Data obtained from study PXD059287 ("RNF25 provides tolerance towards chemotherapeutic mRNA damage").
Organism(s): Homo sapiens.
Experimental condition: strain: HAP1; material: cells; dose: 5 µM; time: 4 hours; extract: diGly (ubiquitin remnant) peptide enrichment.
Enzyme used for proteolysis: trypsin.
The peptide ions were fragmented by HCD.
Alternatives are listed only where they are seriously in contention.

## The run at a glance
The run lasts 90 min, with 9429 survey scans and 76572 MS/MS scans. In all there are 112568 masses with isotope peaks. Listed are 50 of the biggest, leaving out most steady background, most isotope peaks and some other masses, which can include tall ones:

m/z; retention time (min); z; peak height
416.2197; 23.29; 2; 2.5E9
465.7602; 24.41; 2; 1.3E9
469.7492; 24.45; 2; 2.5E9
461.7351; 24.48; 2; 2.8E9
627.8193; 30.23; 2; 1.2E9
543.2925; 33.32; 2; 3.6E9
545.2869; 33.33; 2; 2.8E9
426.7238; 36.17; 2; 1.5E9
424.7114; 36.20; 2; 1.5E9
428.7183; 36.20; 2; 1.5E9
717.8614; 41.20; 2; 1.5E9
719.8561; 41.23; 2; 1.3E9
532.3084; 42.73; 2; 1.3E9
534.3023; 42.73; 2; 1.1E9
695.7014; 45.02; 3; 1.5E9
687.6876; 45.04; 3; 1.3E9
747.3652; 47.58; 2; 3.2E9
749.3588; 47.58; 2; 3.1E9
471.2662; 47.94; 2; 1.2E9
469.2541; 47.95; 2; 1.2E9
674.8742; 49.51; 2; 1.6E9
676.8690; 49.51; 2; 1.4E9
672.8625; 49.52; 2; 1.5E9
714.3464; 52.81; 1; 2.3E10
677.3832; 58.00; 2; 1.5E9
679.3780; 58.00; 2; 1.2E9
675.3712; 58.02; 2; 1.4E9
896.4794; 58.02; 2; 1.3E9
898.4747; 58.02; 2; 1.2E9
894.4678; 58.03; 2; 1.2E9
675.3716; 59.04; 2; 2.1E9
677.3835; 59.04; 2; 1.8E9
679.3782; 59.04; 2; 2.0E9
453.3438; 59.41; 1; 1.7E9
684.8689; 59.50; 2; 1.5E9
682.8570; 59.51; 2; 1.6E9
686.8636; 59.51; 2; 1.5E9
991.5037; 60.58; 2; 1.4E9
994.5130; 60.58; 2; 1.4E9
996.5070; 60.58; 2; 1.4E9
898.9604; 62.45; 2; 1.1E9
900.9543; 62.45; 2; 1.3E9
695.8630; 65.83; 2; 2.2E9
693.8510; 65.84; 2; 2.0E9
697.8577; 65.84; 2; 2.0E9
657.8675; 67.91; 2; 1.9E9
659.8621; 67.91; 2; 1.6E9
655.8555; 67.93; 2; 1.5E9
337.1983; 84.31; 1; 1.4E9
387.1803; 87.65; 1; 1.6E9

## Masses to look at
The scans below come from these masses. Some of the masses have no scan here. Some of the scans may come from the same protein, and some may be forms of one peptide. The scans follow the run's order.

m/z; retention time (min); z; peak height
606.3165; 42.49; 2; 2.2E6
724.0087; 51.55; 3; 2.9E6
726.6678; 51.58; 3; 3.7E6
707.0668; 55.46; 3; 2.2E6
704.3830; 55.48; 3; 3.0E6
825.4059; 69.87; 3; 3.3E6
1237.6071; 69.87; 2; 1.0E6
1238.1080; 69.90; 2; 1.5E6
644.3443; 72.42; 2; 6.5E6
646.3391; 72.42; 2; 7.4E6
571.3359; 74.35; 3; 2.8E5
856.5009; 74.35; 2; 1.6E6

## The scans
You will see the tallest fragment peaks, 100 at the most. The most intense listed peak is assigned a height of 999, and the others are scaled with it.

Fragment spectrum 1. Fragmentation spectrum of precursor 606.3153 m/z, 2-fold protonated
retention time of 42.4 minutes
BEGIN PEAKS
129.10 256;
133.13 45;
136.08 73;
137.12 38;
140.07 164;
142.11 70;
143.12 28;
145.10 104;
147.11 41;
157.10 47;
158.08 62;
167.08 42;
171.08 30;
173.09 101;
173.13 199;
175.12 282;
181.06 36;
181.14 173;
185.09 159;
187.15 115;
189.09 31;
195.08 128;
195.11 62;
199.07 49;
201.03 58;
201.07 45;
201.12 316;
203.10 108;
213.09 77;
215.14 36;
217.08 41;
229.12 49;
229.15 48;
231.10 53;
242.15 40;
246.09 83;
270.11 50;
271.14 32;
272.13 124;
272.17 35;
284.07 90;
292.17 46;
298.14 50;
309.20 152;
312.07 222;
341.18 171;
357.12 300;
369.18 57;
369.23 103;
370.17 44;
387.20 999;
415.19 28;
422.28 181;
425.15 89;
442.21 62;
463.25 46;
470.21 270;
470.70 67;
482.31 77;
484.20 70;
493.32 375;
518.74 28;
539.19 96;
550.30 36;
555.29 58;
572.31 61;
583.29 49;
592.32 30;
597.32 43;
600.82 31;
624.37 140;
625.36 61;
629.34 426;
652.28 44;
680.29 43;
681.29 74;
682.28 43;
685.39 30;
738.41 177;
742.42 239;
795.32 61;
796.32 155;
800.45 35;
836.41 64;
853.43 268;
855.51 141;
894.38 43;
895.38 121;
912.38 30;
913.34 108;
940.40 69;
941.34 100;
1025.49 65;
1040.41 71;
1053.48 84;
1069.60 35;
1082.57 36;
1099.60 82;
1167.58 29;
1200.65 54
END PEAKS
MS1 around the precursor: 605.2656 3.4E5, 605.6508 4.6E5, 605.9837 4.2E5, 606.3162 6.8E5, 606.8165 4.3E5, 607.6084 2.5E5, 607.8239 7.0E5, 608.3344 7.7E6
What each peak is: [(387.20, "y3"), (629.34, "y4"), (357.12, "b2"), (175.12, "y1"), (470.21, "b3"), (742.42, "y5"), (855.51, "y6"), (442.21, "a3"), (555.29, "a4"), (583.29, "b4"), (201.07, "a1"), (370.17, "y3-17")]
ID: C[+125.0477]QLIK[+114.0429]PDR
Assignment confidence: 0.90

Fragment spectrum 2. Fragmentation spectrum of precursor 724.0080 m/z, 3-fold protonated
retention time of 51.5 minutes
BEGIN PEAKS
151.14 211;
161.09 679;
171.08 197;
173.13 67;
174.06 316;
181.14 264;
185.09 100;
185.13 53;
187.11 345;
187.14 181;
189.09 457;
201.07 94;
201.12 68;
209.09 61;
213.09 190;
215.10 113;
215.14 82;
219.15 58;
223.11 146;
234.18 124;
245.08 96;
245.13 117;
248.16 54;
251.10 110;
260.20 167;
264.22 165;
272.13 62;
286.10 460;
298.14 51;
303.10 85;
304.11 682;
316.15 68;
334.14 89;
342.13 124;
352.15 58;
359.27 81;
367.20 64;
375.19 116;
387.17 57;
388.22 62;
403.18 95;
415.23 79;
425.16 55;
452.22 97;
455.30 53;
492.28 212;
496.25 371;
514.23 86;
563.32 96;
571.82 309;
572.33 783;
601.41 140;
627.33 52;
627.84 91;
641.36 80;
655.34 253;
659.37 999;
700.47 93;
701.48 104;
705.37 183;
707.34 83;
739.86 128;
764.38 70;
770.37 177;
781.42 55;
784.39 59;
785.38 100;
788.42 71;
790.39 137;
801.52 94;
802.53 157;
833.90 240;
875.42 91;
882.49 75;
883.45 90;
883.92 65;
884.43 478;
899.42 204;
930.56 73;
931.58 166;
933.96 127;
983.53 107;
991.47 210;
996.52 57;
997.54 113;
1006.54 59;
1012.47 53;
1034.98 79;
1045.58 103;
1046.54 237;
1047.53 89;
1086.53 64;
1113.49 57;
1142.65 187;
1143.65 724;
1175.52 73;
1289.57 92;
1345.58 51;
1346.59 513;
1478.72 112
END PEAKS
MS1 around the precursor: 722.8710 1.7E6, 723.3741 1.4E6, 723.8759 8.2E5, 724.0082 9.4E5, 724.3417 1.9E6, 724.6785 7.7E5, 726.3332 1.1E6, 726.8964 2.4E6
What each peak is: [(304.11, "b3"), (161.09, "a2"), (1346.59, "y10"), (884.43, "y14^2"), (286.10, "b3-18"), (189.09, "b2"), (655.34, "y4"), (833.90, "y13^2"), (492.28, "y3"), (151.14, "y1"), (991.47, "y16^2"), (899.42, "y6"), (171.08, "b2-18"), (770.37, "y5"), (264.22, "y2"), (790.39, "y12^2"), (739.86, "y11^2"), (933.96, "y15^2"), (375.19, "a4"), (1478.72, "y11"), (403.18, "b4"), (1289.57, "y9"), (875.42, "y14-18^2"), (1034.98, "y17^2"), (1175.52, "y8"), (316.15, "internal DVT"), (298.14, "internal DVT-18")]
ID: TSDVTSTK[+4.0251]GNEFEDYC[+125.0477]LK[+4.0251]
Assignment confidence: 0.90

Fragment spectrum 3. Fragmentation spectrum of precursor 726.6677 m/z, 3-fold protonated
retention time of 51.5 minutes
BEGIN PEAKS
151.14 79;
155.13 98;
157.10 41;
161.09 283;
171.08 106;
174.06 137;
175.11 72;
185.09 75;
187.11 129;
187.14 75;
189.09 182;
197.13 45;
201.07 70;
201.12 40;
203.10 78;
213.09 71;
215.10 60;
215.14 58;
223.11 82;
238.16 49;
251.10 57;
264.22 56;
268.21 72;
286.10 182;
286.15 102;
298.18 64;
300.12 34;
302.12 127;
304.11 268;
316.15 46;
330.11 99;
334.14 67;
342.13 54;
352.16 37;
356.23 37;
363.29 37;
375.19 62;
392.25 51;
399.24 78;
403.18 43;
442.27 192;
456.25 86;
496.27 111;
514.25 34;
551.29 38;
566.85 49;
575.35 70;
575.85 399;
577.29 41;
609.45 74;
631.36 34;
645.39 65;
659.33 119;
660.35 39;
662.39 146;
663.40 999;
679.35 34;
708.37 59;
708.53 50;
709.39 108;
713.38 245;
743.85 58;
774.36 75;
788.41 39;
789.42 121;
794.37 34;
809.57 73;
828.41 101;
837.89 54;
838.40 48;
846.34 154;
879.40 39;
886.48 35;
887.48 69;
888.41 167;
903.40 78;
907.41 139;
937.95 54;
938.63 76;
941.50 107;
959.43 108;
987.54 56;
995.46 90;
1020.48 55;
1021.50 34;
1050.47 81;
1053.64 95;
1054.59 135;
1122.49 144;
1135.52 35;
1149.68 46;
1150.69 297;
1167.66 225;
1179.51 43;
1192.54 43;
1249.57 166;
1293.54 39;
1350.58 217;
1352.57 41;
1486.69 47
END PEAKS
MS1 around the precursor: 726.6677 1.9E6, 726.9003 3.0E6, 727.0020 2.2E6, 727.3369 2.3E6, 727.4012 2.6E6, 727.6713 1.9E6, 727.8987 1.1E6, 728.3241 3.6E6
Relative to scan 2, the neutral mass is about 7.98 Da heavier. The peaks in common include scan 2's b2, b3 and b4. Moved by the same mass, divided by the ion's charge: scan 2's y11 to 1486.69, y11^2 to 743.85, y12^2 to 794.37, y13^2 to 837.89, y14^2 to 888.41.
What each peak is: [(161.09, "a2"), (304.11, "b3"), (1350.58, "y10"), (286.10, "b3-18"), (189.09, "b2"), (888.41, "y14^2"), (659.33, "y4"), (496.27, "y3"), (171.08, "b2-18"), (828.41, "b8"), (155.13, "y1"), (995.46, "y16^2"), (1050.47, "y7"), (903.40, "y6"), (774.36, "y5"), (268.21, "y2"), (375.19, "a4"), (743.85, "y11^2"), (837.89, "y13^2"), (937.95, "y15^2"), (1486.69, "y11"), (316.15, "internal DVT"), (1179.51, "y8"), (403.18, "b4"), (879.40, "y14-18^2"), (1293.54, "y9"), (794.37, "y12^2")]
ID: TSDVTSTK[+8.0142]GNEFEDYC[+125.0477]LK[+8.0142]
Assignment confidence: 0.90

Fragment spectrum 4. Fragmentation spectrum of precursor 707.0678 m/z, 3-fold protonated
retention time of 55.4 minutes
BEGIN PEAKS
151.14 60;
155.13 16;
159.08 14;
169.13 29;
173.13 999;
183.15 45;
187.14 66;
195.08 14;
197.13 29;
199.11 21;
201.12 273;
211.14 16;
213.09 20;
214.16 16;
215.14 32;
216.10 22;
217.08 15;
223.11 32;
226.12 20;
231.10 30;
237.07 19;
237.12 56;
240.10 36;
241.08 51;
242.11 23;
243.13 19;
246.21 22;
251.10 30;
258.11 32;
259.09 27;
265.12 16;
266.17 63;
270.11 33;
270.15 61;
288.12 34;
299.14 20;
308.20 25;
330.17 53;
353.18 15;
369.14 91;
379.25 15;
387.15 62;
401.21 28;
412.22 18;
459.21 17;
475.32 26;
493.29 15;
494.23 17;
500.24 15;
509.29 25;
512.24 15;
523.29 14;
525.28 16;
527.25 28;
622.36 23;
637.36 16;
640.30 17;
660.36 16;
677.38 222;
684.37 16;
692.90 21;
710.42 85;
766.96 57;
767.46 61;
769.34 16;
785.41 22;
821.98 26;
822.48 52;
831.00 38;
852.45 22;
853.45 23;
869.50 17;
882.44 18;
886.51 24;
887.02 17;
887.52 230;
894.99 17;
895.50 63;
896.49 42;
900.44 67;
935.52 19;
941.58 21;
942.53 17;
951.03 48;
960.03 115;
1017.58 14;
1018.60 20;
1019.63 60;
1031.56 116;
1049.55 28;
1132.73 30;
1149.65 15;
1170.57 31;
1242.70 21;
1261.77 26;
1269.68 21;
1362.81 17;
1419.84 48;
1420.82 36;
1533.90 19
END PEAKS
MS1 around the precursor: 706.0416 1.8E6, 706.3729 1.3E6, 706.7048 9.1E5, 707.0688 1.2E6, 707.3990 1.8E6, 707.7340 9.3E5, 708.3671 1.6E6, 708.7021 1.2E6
What each peak is: [(173.13, "a2"), (201.12, "b2"), (887.52, "y8"), (677.38, "y6"), (960.03, "y17^2"), (369.14, "internal EEQ-18"), (710.42, "y13^2"), (266.17, "y2"), (387.15, "internal EEQ"), (767.46, "y14^2 M+1"), (1019.63, "y9"), (151.14, "y1"), (766.96, "y14^2"), (330.17, "b3"), (822.48, "y15-17^2"), (241.08, "internal EE-18"), (951.03, "y17-18^2"), (1419.84, "y13"), (183.15, "internal PI-28"), (831.00, "y15^2"), (240.10, "internal EQ-18"), (288.12, "internal GTE"), (270.11, "internal GTE-18"), (215.14, "internal IE-28"), (258.11, "internal EQ"), (1132.73, "y10"), (231.10, "internal TE"), (527.25, "internal PSNID"), (401.21, "internal LGTE"), (259.09, "internal EE"), (821.98, "y15-18^2"), (1261.77, "y11"), (308.20, "internal PIP"), (886.51, "y16-18^2"), (246.21, "internal IK[Label:2H(4)]"), (213.09, "internal TE-18"), (299.14, "internal PSN"), (243.13, "internal IE"), (412.22, "internal IPSN"), (869.50, "y8-18"), (1362.81, "y12"), (459.21, "b4"), (211.14, "internal PI"), (660.36, "y6-17"), (500.24, "internal IEEQ"), (379.25, "y3"), (493.29, "y4"), (159.08, "internal GT")]
ID: SIEEQLGTEIK[Label:2H(4)]PIPSNIDK[Label:2H(4)]
Assignment confidence: 0.99

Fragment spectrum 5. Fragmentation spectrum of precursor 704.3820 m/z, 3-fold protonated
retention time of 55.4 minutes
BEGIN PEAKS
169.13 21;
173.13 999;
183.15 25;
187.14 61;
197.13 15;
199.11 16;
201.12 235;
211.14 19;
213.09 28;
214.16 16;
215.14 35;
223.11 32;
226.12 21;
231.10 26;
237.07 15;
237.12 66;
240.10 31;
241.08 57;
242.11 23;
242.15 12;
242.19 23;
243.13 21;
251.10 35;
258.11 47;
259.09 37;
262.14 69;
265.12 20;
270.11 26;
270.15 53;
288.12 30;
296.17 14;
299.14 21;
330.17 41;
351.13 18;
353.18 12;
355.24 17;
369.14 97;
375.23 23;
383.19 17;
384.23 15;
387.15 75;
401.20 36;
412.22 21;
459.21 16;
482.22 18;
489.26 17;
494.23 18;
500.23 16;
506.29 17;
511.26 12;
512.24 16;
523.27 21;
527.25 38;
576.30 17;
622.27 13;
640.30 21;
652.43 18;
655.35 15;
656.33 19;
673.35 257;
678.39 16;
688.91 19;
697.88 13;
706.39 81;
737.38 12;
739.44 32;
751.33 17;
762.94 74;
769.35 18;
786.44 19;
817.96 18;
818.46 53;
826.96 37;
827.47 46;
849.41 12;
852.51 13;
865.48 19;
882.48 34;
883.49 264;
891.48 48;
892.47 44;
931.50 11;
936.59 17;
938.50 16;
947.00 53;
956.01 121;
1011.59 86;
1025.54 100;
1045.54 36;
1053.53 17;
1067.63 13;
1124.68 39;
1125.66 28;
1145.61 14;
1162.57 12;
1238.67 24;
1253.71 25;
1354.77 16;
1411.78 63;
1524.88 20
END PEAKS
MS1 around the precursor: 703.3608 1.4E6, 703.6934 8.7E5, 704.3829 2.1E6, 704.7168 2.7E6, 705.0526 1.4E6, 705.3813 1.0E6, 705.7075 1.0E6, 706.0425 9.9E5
Relative to scan 4, the neutral mass is about 8.06 Da lighter. Shared peaks include scan 4's b2, b3 and b4. Moved by the same mass: scan 4's y9 to 1011.59, y10 to 1124.68, y11 to 1253.71, y12 to 1354.77, y13 to 1411.78.
What each peak is: [(173.13, "a2"), (883.49, "y8"), (673.35, "y6"), (201.12, "b2"), (956.01, "y17^2"), (369.14, "internal EEQ-18"), (1011.59, "y9"), (706.39, "y13^2"), (387.15, "internal EEQ"), (762.94, "y14^2"), (262.14, "y2"), (1411.78, "y13"), (241.08, "internal EE-18"), (818.46, "y15-17^2"), (947.00, "y17-18^2"), (891.48, "y16^2"), (258.11, "internal EQ"), (827.47, "y15^2 M+1"), (330.17, "b3"), (1124.68, "y10"), (527.25, "internal PSNID"), (826.96, "y15^2"), (259.09, "internal EE"), (401.20, "internal LGTE"), (215.14, "internal IE-28"), (882.48, "y16-18^2"), (240.10, "internal EQ-18"), (288.12, "internal GTE"), (213.09, "internal TE-18"), (270.11, "internal GTE-18"), (231.10, "internal TE"), (1253.71, "y11"), (183.15, "internal PI-28"), (375.23, "y3"), (242.19, "internal IK"), (243.13, "internal IE"), (412.22, "internal IPSN"), (299.14, "internal PSN"), (1524.88, "y14"), (211.14, "internal PI"), (786.44, "y7"), (865.48, "y8-18"), (656.33, "y6-17"), (817.96, "y15-18^2"), (489.26, "y4"), (506.29, "y9^2"), (576.30, "y5"), (459.21, "b4"), (1354.77, "y12"), (500.23, "internal IEEQ"), (214.16, "internal QL-28"), (655.35, "y6-18"), (697.88, "y13-17^2"), (242.15, "internal QL")]
ID: SIEEQLGTEIKPIPSNIDK
Assignment confidence: 0.99

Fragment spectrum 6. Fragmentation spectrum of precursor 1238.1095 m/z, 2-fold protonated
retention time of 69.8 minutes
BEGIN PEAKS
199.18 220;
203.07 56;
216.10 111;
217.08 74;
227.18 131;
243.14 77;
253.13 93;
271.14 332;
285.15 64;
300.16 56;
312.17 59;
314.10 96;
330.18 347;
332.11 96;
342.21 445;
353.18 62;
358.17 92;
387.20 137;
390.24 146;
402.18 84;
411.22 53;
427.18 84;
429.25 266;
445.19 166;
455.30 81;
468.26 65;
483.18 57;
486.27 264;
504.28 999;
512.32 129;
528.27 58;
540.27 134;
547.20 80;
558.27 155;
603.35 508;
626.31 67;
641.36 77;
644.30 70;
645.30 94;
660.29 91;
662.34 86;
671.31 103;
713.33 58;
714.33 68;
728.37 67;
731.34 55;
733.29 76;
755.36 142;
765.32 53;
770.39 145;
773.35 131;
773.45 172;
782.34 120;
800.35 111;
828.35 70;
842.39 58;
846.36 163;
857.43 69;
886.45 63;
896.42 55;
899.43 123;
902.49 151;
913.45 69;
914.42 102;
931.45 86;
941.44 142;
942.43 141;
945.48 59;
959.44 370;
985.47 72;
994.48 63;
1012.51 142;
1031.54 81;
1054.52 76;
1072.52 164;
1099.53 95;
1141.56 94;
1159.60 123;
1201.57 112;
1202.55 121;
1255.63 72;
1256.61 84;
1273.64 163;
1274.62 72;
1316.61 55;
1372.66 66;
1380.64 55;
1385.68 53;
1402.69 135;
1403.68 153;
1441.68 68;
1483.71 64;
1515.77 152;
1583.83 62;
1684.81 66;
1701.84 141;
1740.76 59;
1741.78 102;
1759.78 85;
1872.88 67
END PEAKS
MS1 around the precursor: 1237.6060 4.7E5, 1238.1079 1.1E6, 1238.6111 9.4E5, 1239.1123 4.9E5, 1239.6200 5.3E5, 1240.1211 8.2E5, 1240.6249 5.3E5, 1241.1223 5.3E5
What each peak is: [(504.28, "y4"), (603.35, "y5"), (959.44, "b8"), (330.18, "internal K[GG]S"), (429.25, "internal VK[GG]S"), (486.27, "y4-18"), (199.18, "a2"), (773.45, "y7"), (445.19, "internal LDSE"), (1072.52, "b9"), (1273.64, "y12"), (558.27, "b5"), (1403.68, "y13 M+1"), (1515.77, "y14"), (902.49, "y8"), (755.36, "b7-18"), (941.44, "b8-18"), (1701.84, "y15"), (942.43, "b8-17"), (387.20, "internal K[GG]SG"), (1402.69, "y13"), (540.27, "b5-18"), (227.18, "b2"), (512.32, "internal GIVK[GG]"), (1159.60, "y11"), (1201.57, "b10"), (216.10, "internal SQ"), (1741.78, "b16-17"), (314.10, "internal DSE-18"), (332.11, "internal DSE"), (1141.56, "b20-18^2"), (645.30, "b6"), (931.45, "a8"), (402.18, "internal SQW"), (1256.61, "y12-17"), (1031.54, "y9"), (1054.52, "b9-18"), (217.08, "internal SE"), (1255.63, "y12-18"), (1372.66, "b12"), (1684.81, "y15-17"), (312.17, "internal K[GG]S-18"), (1740.76, "b16-18"), (203.07, "internal DS"), (300.16, "internal EGI"), (411.22, "b4-18")]
ID: LLDSESQWLENGAEEGIVK[GG]SGV selected as M+1
Assignment confidence: 0.98

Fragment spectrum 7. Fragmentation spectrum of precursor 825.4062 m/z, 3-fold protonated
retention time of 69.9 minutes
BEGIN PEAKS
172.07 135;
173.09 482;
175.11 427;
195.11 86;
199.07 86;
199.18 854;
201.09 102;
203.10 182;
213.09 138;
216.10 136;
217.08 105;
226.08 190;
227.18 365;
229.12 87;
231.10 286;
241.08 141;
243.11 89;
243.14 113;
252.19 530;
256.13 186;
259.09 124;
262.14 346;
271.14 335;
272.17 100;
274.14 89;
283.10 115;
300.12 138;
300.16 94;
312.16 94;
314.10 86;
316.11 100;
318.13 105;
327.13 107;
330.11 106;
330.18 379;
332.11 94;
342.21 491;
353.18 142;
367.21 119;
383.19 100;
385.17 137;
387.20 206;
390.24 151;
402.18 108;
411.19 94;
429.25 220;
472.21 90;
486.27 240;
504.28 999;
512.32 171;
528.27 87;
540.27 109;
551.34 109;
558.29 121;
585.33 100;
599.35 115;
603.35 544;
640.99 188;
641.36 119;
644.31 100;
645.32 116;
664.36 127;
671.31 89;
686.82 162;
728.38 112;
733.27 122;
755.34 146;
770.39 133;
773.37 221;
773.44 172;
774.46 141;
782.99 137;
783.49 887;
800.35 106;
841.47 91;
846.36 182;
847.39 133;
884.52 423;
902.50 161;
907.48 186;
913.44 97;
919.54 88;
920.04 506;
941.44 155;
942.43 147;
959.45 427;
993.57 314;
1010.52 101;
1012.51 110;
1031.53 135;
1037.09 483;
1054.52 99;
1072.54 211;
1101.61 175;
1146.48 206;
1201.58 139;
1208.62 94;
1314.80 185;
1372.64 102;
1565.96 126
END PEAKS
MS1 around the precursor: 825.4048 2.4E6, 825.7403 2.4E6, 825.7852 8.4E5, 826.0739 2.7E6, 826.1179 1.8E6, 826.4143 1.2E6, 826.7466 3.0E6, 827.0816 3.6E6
What each peak is: [(504.28, "y4"), (199.18, "a2"), (603.35, "y5"), (959.45, "b8"), (175.11, "y2"), (227.18, "b2"), (262.14, "y3"), (486.27, "y4-18"), (773.37, "b7"), (1072.54, "b9"), (387.20, "internal K[GG]SG"), (512.32, "internal GIVK[GG]"), (902.50, "y8"), (941.44, "b8-18"), (942.43, "b8-17"), (1201.58, "b10"), (645.32, "b6"), (540.27, "b5-18"), (402.18, "internal SQW"), (1372.64, "b12"), (585.33, "y5-18"), (316.11, "internal EEG"), (1054.52, "b9-18"), (332.11, "internal DSE"), (243.11, "internal NGA"), (314.10, "internal DSE-18")]
ID: LLDSESQWLENGAEEGIVK[GG]SGV
Assignment confidence: 0.99

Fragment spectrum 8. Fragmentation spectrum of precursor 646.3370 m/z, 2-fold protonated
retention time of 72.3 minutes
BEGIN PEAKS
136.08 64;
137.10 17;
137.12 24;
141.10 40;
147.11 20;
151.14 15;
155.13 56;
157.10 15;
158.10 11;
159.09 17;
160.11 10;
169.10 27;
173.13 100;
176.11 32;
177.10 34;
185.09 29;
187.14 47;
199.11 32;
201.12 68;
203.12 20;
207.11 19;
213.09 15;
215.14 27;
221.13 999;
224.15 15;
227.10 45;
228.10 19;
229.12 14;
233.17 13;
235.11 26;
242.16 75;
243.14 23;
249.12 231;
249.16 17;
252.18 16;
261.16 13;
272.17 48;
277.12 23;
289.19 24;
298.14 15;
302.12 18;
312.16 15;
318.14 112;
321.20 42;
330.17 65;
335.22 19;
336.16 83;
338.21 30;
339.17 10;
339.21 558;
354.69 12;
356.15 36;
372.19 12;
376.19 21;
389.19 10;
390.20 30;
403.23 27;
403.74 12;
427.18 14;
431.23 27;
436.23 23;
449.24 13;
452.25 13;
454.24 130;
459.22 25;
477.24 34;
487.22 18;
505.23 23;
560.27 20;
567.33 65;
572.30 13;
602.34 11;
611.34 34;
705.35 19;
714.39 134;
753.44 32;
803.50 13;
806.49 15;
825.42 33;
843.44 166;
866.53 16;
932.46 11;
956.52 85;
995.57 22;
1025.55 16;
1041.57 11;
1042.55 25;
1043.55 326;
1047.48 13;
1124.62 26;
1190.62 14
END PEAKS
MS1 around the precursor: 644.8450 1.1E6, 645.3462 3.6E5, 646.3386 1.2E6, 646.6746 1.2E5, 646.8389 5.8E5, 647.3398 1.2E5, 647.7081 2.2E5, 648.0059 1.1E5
What each peak is: [(221.13, "a2"), (339.21, "y3"), (1043.55, "y9"), (249.12, "b2"), (843.44, "y7"), (714.39, "y6"), (454.24, "y4"), (318.14, "b3-18"), (173.13, "internal SL-28"), (956.52, "y8"), (336.16, "b3"), (242.16, "y2"), (201.12, "internal SL"), (330.17, "internal SLE"), (567.33, "y5"), (155.13, "y1"), (321.20, "y3-18"), (477.24, "internal FSLE"), (825.42, "y7-18"), (390.20, "internal LEF"), (185.09, "internal PS"), (215.14, "internal LE-28"), (431.23, "b4-18"), (235.11, "internal FS"), (137.12, "y1-18"), (436.23, "y4-18"), (243.14, "internal LE"), (277.12, "internal EF"), (376.19, "internal FLD"), (560.27, "b5-18"), (207.11, "internal FS-28"), (224.15, "y2-18"), (213.09, "internal DP"), (312.16, "internal SLE-18"), (157.10, "internal PS-28"), (1190.62, "y10"), (229.12, "internal LD"), (449.24, "b4"), (261.16, "internal FL"), (233.17, "internal FL-28"), (372.19, "internal LEF-18")]
ID: TFSLEFLDPSK[Label:13C(6)15N(2)]
Assignment confidence: 0.99

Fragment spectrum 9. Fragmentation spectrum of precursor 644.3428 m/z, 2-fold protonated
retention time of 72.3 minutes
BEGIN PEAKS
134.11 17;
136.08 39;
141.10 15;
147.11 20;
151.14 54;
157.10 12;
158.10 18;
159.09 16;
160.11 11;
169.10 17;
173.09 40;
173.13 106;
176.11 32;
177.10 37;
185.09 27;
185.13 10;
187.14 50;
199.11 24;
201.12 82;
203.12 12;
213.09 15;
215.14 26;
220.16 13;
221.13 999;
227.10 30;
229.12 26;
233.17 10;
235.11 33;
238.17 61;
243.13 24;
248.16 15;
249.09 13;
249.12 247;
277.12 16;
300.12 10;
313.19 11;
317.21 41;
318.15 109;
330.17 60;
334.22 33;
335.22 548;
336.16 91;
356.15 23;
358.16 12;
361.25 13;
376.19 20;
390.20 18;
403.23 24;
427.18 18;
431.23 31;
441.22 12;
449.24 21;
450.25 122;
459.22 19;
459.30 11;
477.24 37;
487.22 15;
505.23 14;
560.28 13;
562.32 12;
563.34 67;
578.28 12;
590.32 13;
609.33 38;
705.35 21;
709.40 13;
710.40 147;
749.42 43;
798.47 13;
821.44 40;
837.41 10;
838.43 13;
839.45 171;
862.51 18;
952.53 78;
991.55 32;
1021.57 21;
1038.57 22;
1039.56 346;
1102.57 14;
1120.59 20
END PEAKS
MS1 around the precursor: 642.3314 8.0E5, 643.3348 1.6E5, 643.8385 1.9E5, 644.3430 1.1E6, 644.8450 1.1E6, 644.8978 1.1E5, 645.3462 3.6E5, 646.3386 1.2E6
Relative to scan 8, this peptide measures about 3.99 Da lighter. Recurring here: scan 8's b2, b3 and b4. Shifted by that mass: that scan's y1 to 151.14, y2 to 238.17, y3 to 335.22, y4 to 450.25, y5 to 563.34.
What each peak is: [(221.13, "a2"), (335.22, "y3"), (1039.56, "y9"), (249.12, "b2"), (839.45, "y7"), (710.40, "y6"), (450.25, "y4"), (318.15, "b3-18"), (173.13, "internal SL-28"), (336.16, "b3"), (201.12, "internal SL"), (952.53, "y8"), (563.34, "y5"), (238.17, "y2"), (330.17, "internal SLE"), (151.14, "y1"), (317.21, "y3-18"), (821.44, "y7-18"), (477.24, "internal FSLE"), (235.11, "internal FS"), (431.23, "b4-18"), (185.09, "internal PS"), (215.14, "internal LE-28"), (229.12, "internal LD"), (243.13, "internal LE"), (449.24, "b4"), (376.19, "internal FLD"), (390.20, "internal LEF"), (134.11, "y1-17"), (277.12, "internal EF"), (213.09, "internal DP"), (505.23, "internal EFLD"), (838.43, "b7"), (220.16, "y2-18"), (578.28, "b5"), (157.10, "internal PS-28")]
ID: TFSLEFLDPSK[Label:2H(4)]
Assignment confidence: 0.99

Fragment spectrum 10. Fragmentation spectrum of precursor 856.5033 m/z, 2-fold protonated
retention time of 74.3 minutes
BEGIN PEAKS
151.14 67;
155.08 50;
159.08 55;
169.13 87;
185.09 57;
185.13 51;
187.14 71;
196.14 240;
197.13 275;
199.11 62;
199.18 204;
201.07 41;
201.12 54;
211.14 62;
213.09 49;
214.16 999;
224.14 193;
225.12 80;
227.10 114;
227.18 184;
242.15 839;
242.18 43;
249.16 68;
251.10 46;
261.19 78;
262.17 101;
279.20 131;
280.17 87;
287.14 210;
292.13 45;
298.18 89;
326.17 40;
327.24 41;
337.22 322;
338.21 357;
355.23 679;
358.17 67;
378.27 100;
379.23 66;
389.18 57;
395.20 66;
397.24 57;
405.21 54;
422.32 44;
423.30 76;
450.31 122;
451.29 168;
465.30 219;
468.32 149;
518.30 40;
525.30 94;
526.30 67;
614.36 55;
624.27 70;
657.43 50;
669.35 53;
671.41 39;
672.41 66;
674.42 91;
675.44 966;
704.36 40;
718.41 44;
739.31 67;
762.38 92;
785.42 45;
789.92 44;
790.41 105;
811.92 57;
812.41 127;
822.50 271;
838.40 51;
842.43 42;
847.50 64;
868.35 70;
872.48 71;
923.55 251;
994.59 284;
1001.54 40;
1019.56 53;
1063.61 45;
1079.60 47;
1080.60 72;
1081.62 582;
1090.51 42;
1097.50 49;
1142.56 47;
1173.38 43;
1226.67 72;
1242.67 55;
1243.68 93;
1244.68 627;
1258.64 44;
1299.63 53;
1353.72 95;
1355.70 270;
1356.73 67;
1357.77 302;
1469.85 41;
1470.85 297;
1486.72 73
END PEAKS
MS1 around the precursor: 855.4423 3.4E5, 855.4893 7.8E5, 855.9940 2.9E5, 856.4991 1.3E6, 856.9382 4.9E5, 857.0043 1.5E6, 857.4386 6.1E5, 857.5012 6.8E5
What each peak is: [(214.16, "a2"), (675.44, "y6"), (242.15, "b2"), (355.23, "b3"), (1244.68, "y11"), (1081.62, "y10"), (338.21, "b3-17"), (337.22, "b3-18"), (1357.77, "y12"), (1470.85, "y13"), (994.59, "y9"), (822.50, "y7"), (923.55, "y8"), (465.30, "y4"), (199.18, "internal IL-28"), (224.14, "b2-18"), (227.18, "internal IL"), (451.29, "b4-17"), (468.32, "b4"), (279.20, "y2"), (450.31, "b4-18"), (262.17, "y2-17"), (378.27, "y3"), (525.30, "internal PLSVQ"), (298.18, "internal PLS"), (280.17, "internal PLS-18"), (225.12, "b2-17"), (261.19, "y2-18"), (1226.67, "y11-18"), (872.48, "b8-18"), (151.14, "y1"), (847.50, "precursor-18^2"), (211.14, "internal PL"), (397.24, "internal PLSV"), (614.36, "b5-17"), (159.08, "internal SA"), (201.12, "internal LS"), (1019.56, "b9-18"), (657.43, "y6-18"), (251.10, "internal YS"), (1063.61, "y10-18"), (718.41, "b6"), (327.24, "a3")]
ID: QILLYSATFPLSVQK[Label:2H(4)]
Assignment confidence: 0.99

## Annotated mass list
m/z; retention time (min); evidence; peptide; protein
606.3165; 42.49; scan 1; C[+125.0477]QLIK[+114.0429]PDR; ZDHHC20 (or a close relative)
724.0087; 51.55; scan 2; TSDVTSTK[+4.0251]GNEFEDYC[+125.0477]LK[+4.0251]; DDX6
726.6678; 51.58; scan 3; TSDVTSTK[+8.0142]GNEFEDYC[+125.0477]LK[+8.0142]; DDX6
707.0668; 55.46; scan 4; SIEEQLGTEIK[Label:2H(4)]PIPSNIDK[Label:2H(4)]; DDX6
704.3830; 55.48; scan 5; SIEEQLGTEIKPIPSNIDK; DDX6
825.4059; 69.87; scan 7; LLDSESQWLENGAEEGIVK[GG]SGV; ZDHHC20
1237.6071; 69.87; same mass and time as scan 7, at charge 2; LLDSESQWLENGAEEGIVK[GG]SGV; ZDHHC20
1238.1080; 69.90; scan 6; LLDSESQWLENGAEEGIVK[GG]SGV selected as M+1; ZDHHC20
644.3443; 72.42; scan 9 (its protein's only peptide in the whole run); TFSLEFLDPSK[Label:2H(4)]; PLA2G15 (rests on one peptide)
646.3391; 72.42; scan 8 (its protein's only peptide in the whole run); TFSLEFLDPSK[Label:13C(6)15N(2)]; PLA2G15 (rests on one peptide)
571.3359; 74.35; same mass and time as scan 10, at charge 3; QILLYSATFPLSVQK[Label:2H(4)]; DDX6
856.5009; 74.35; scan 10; QILLYSATFPLSVQK[Label:2H(4)]; DDX6

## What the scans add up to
- Scans 1, 6 and 7: 2 peptides of Isoform 3 of Palmitoyltransferase ZDHHC20 (ZDHHC20, Q5W0Z9-3). These scans cover residues 131-138 and 333-354 of its 354 residues. 1 of the peptides could also come from a close relative.
- Scans 2, 3, 4, 5 and 10: 3 peptides of Probable ATP-dependent RNA helicase DDX6 (DDX6, P26196). These scans cover residues 87-104, 272-286 and 448-466 of its 483 residues.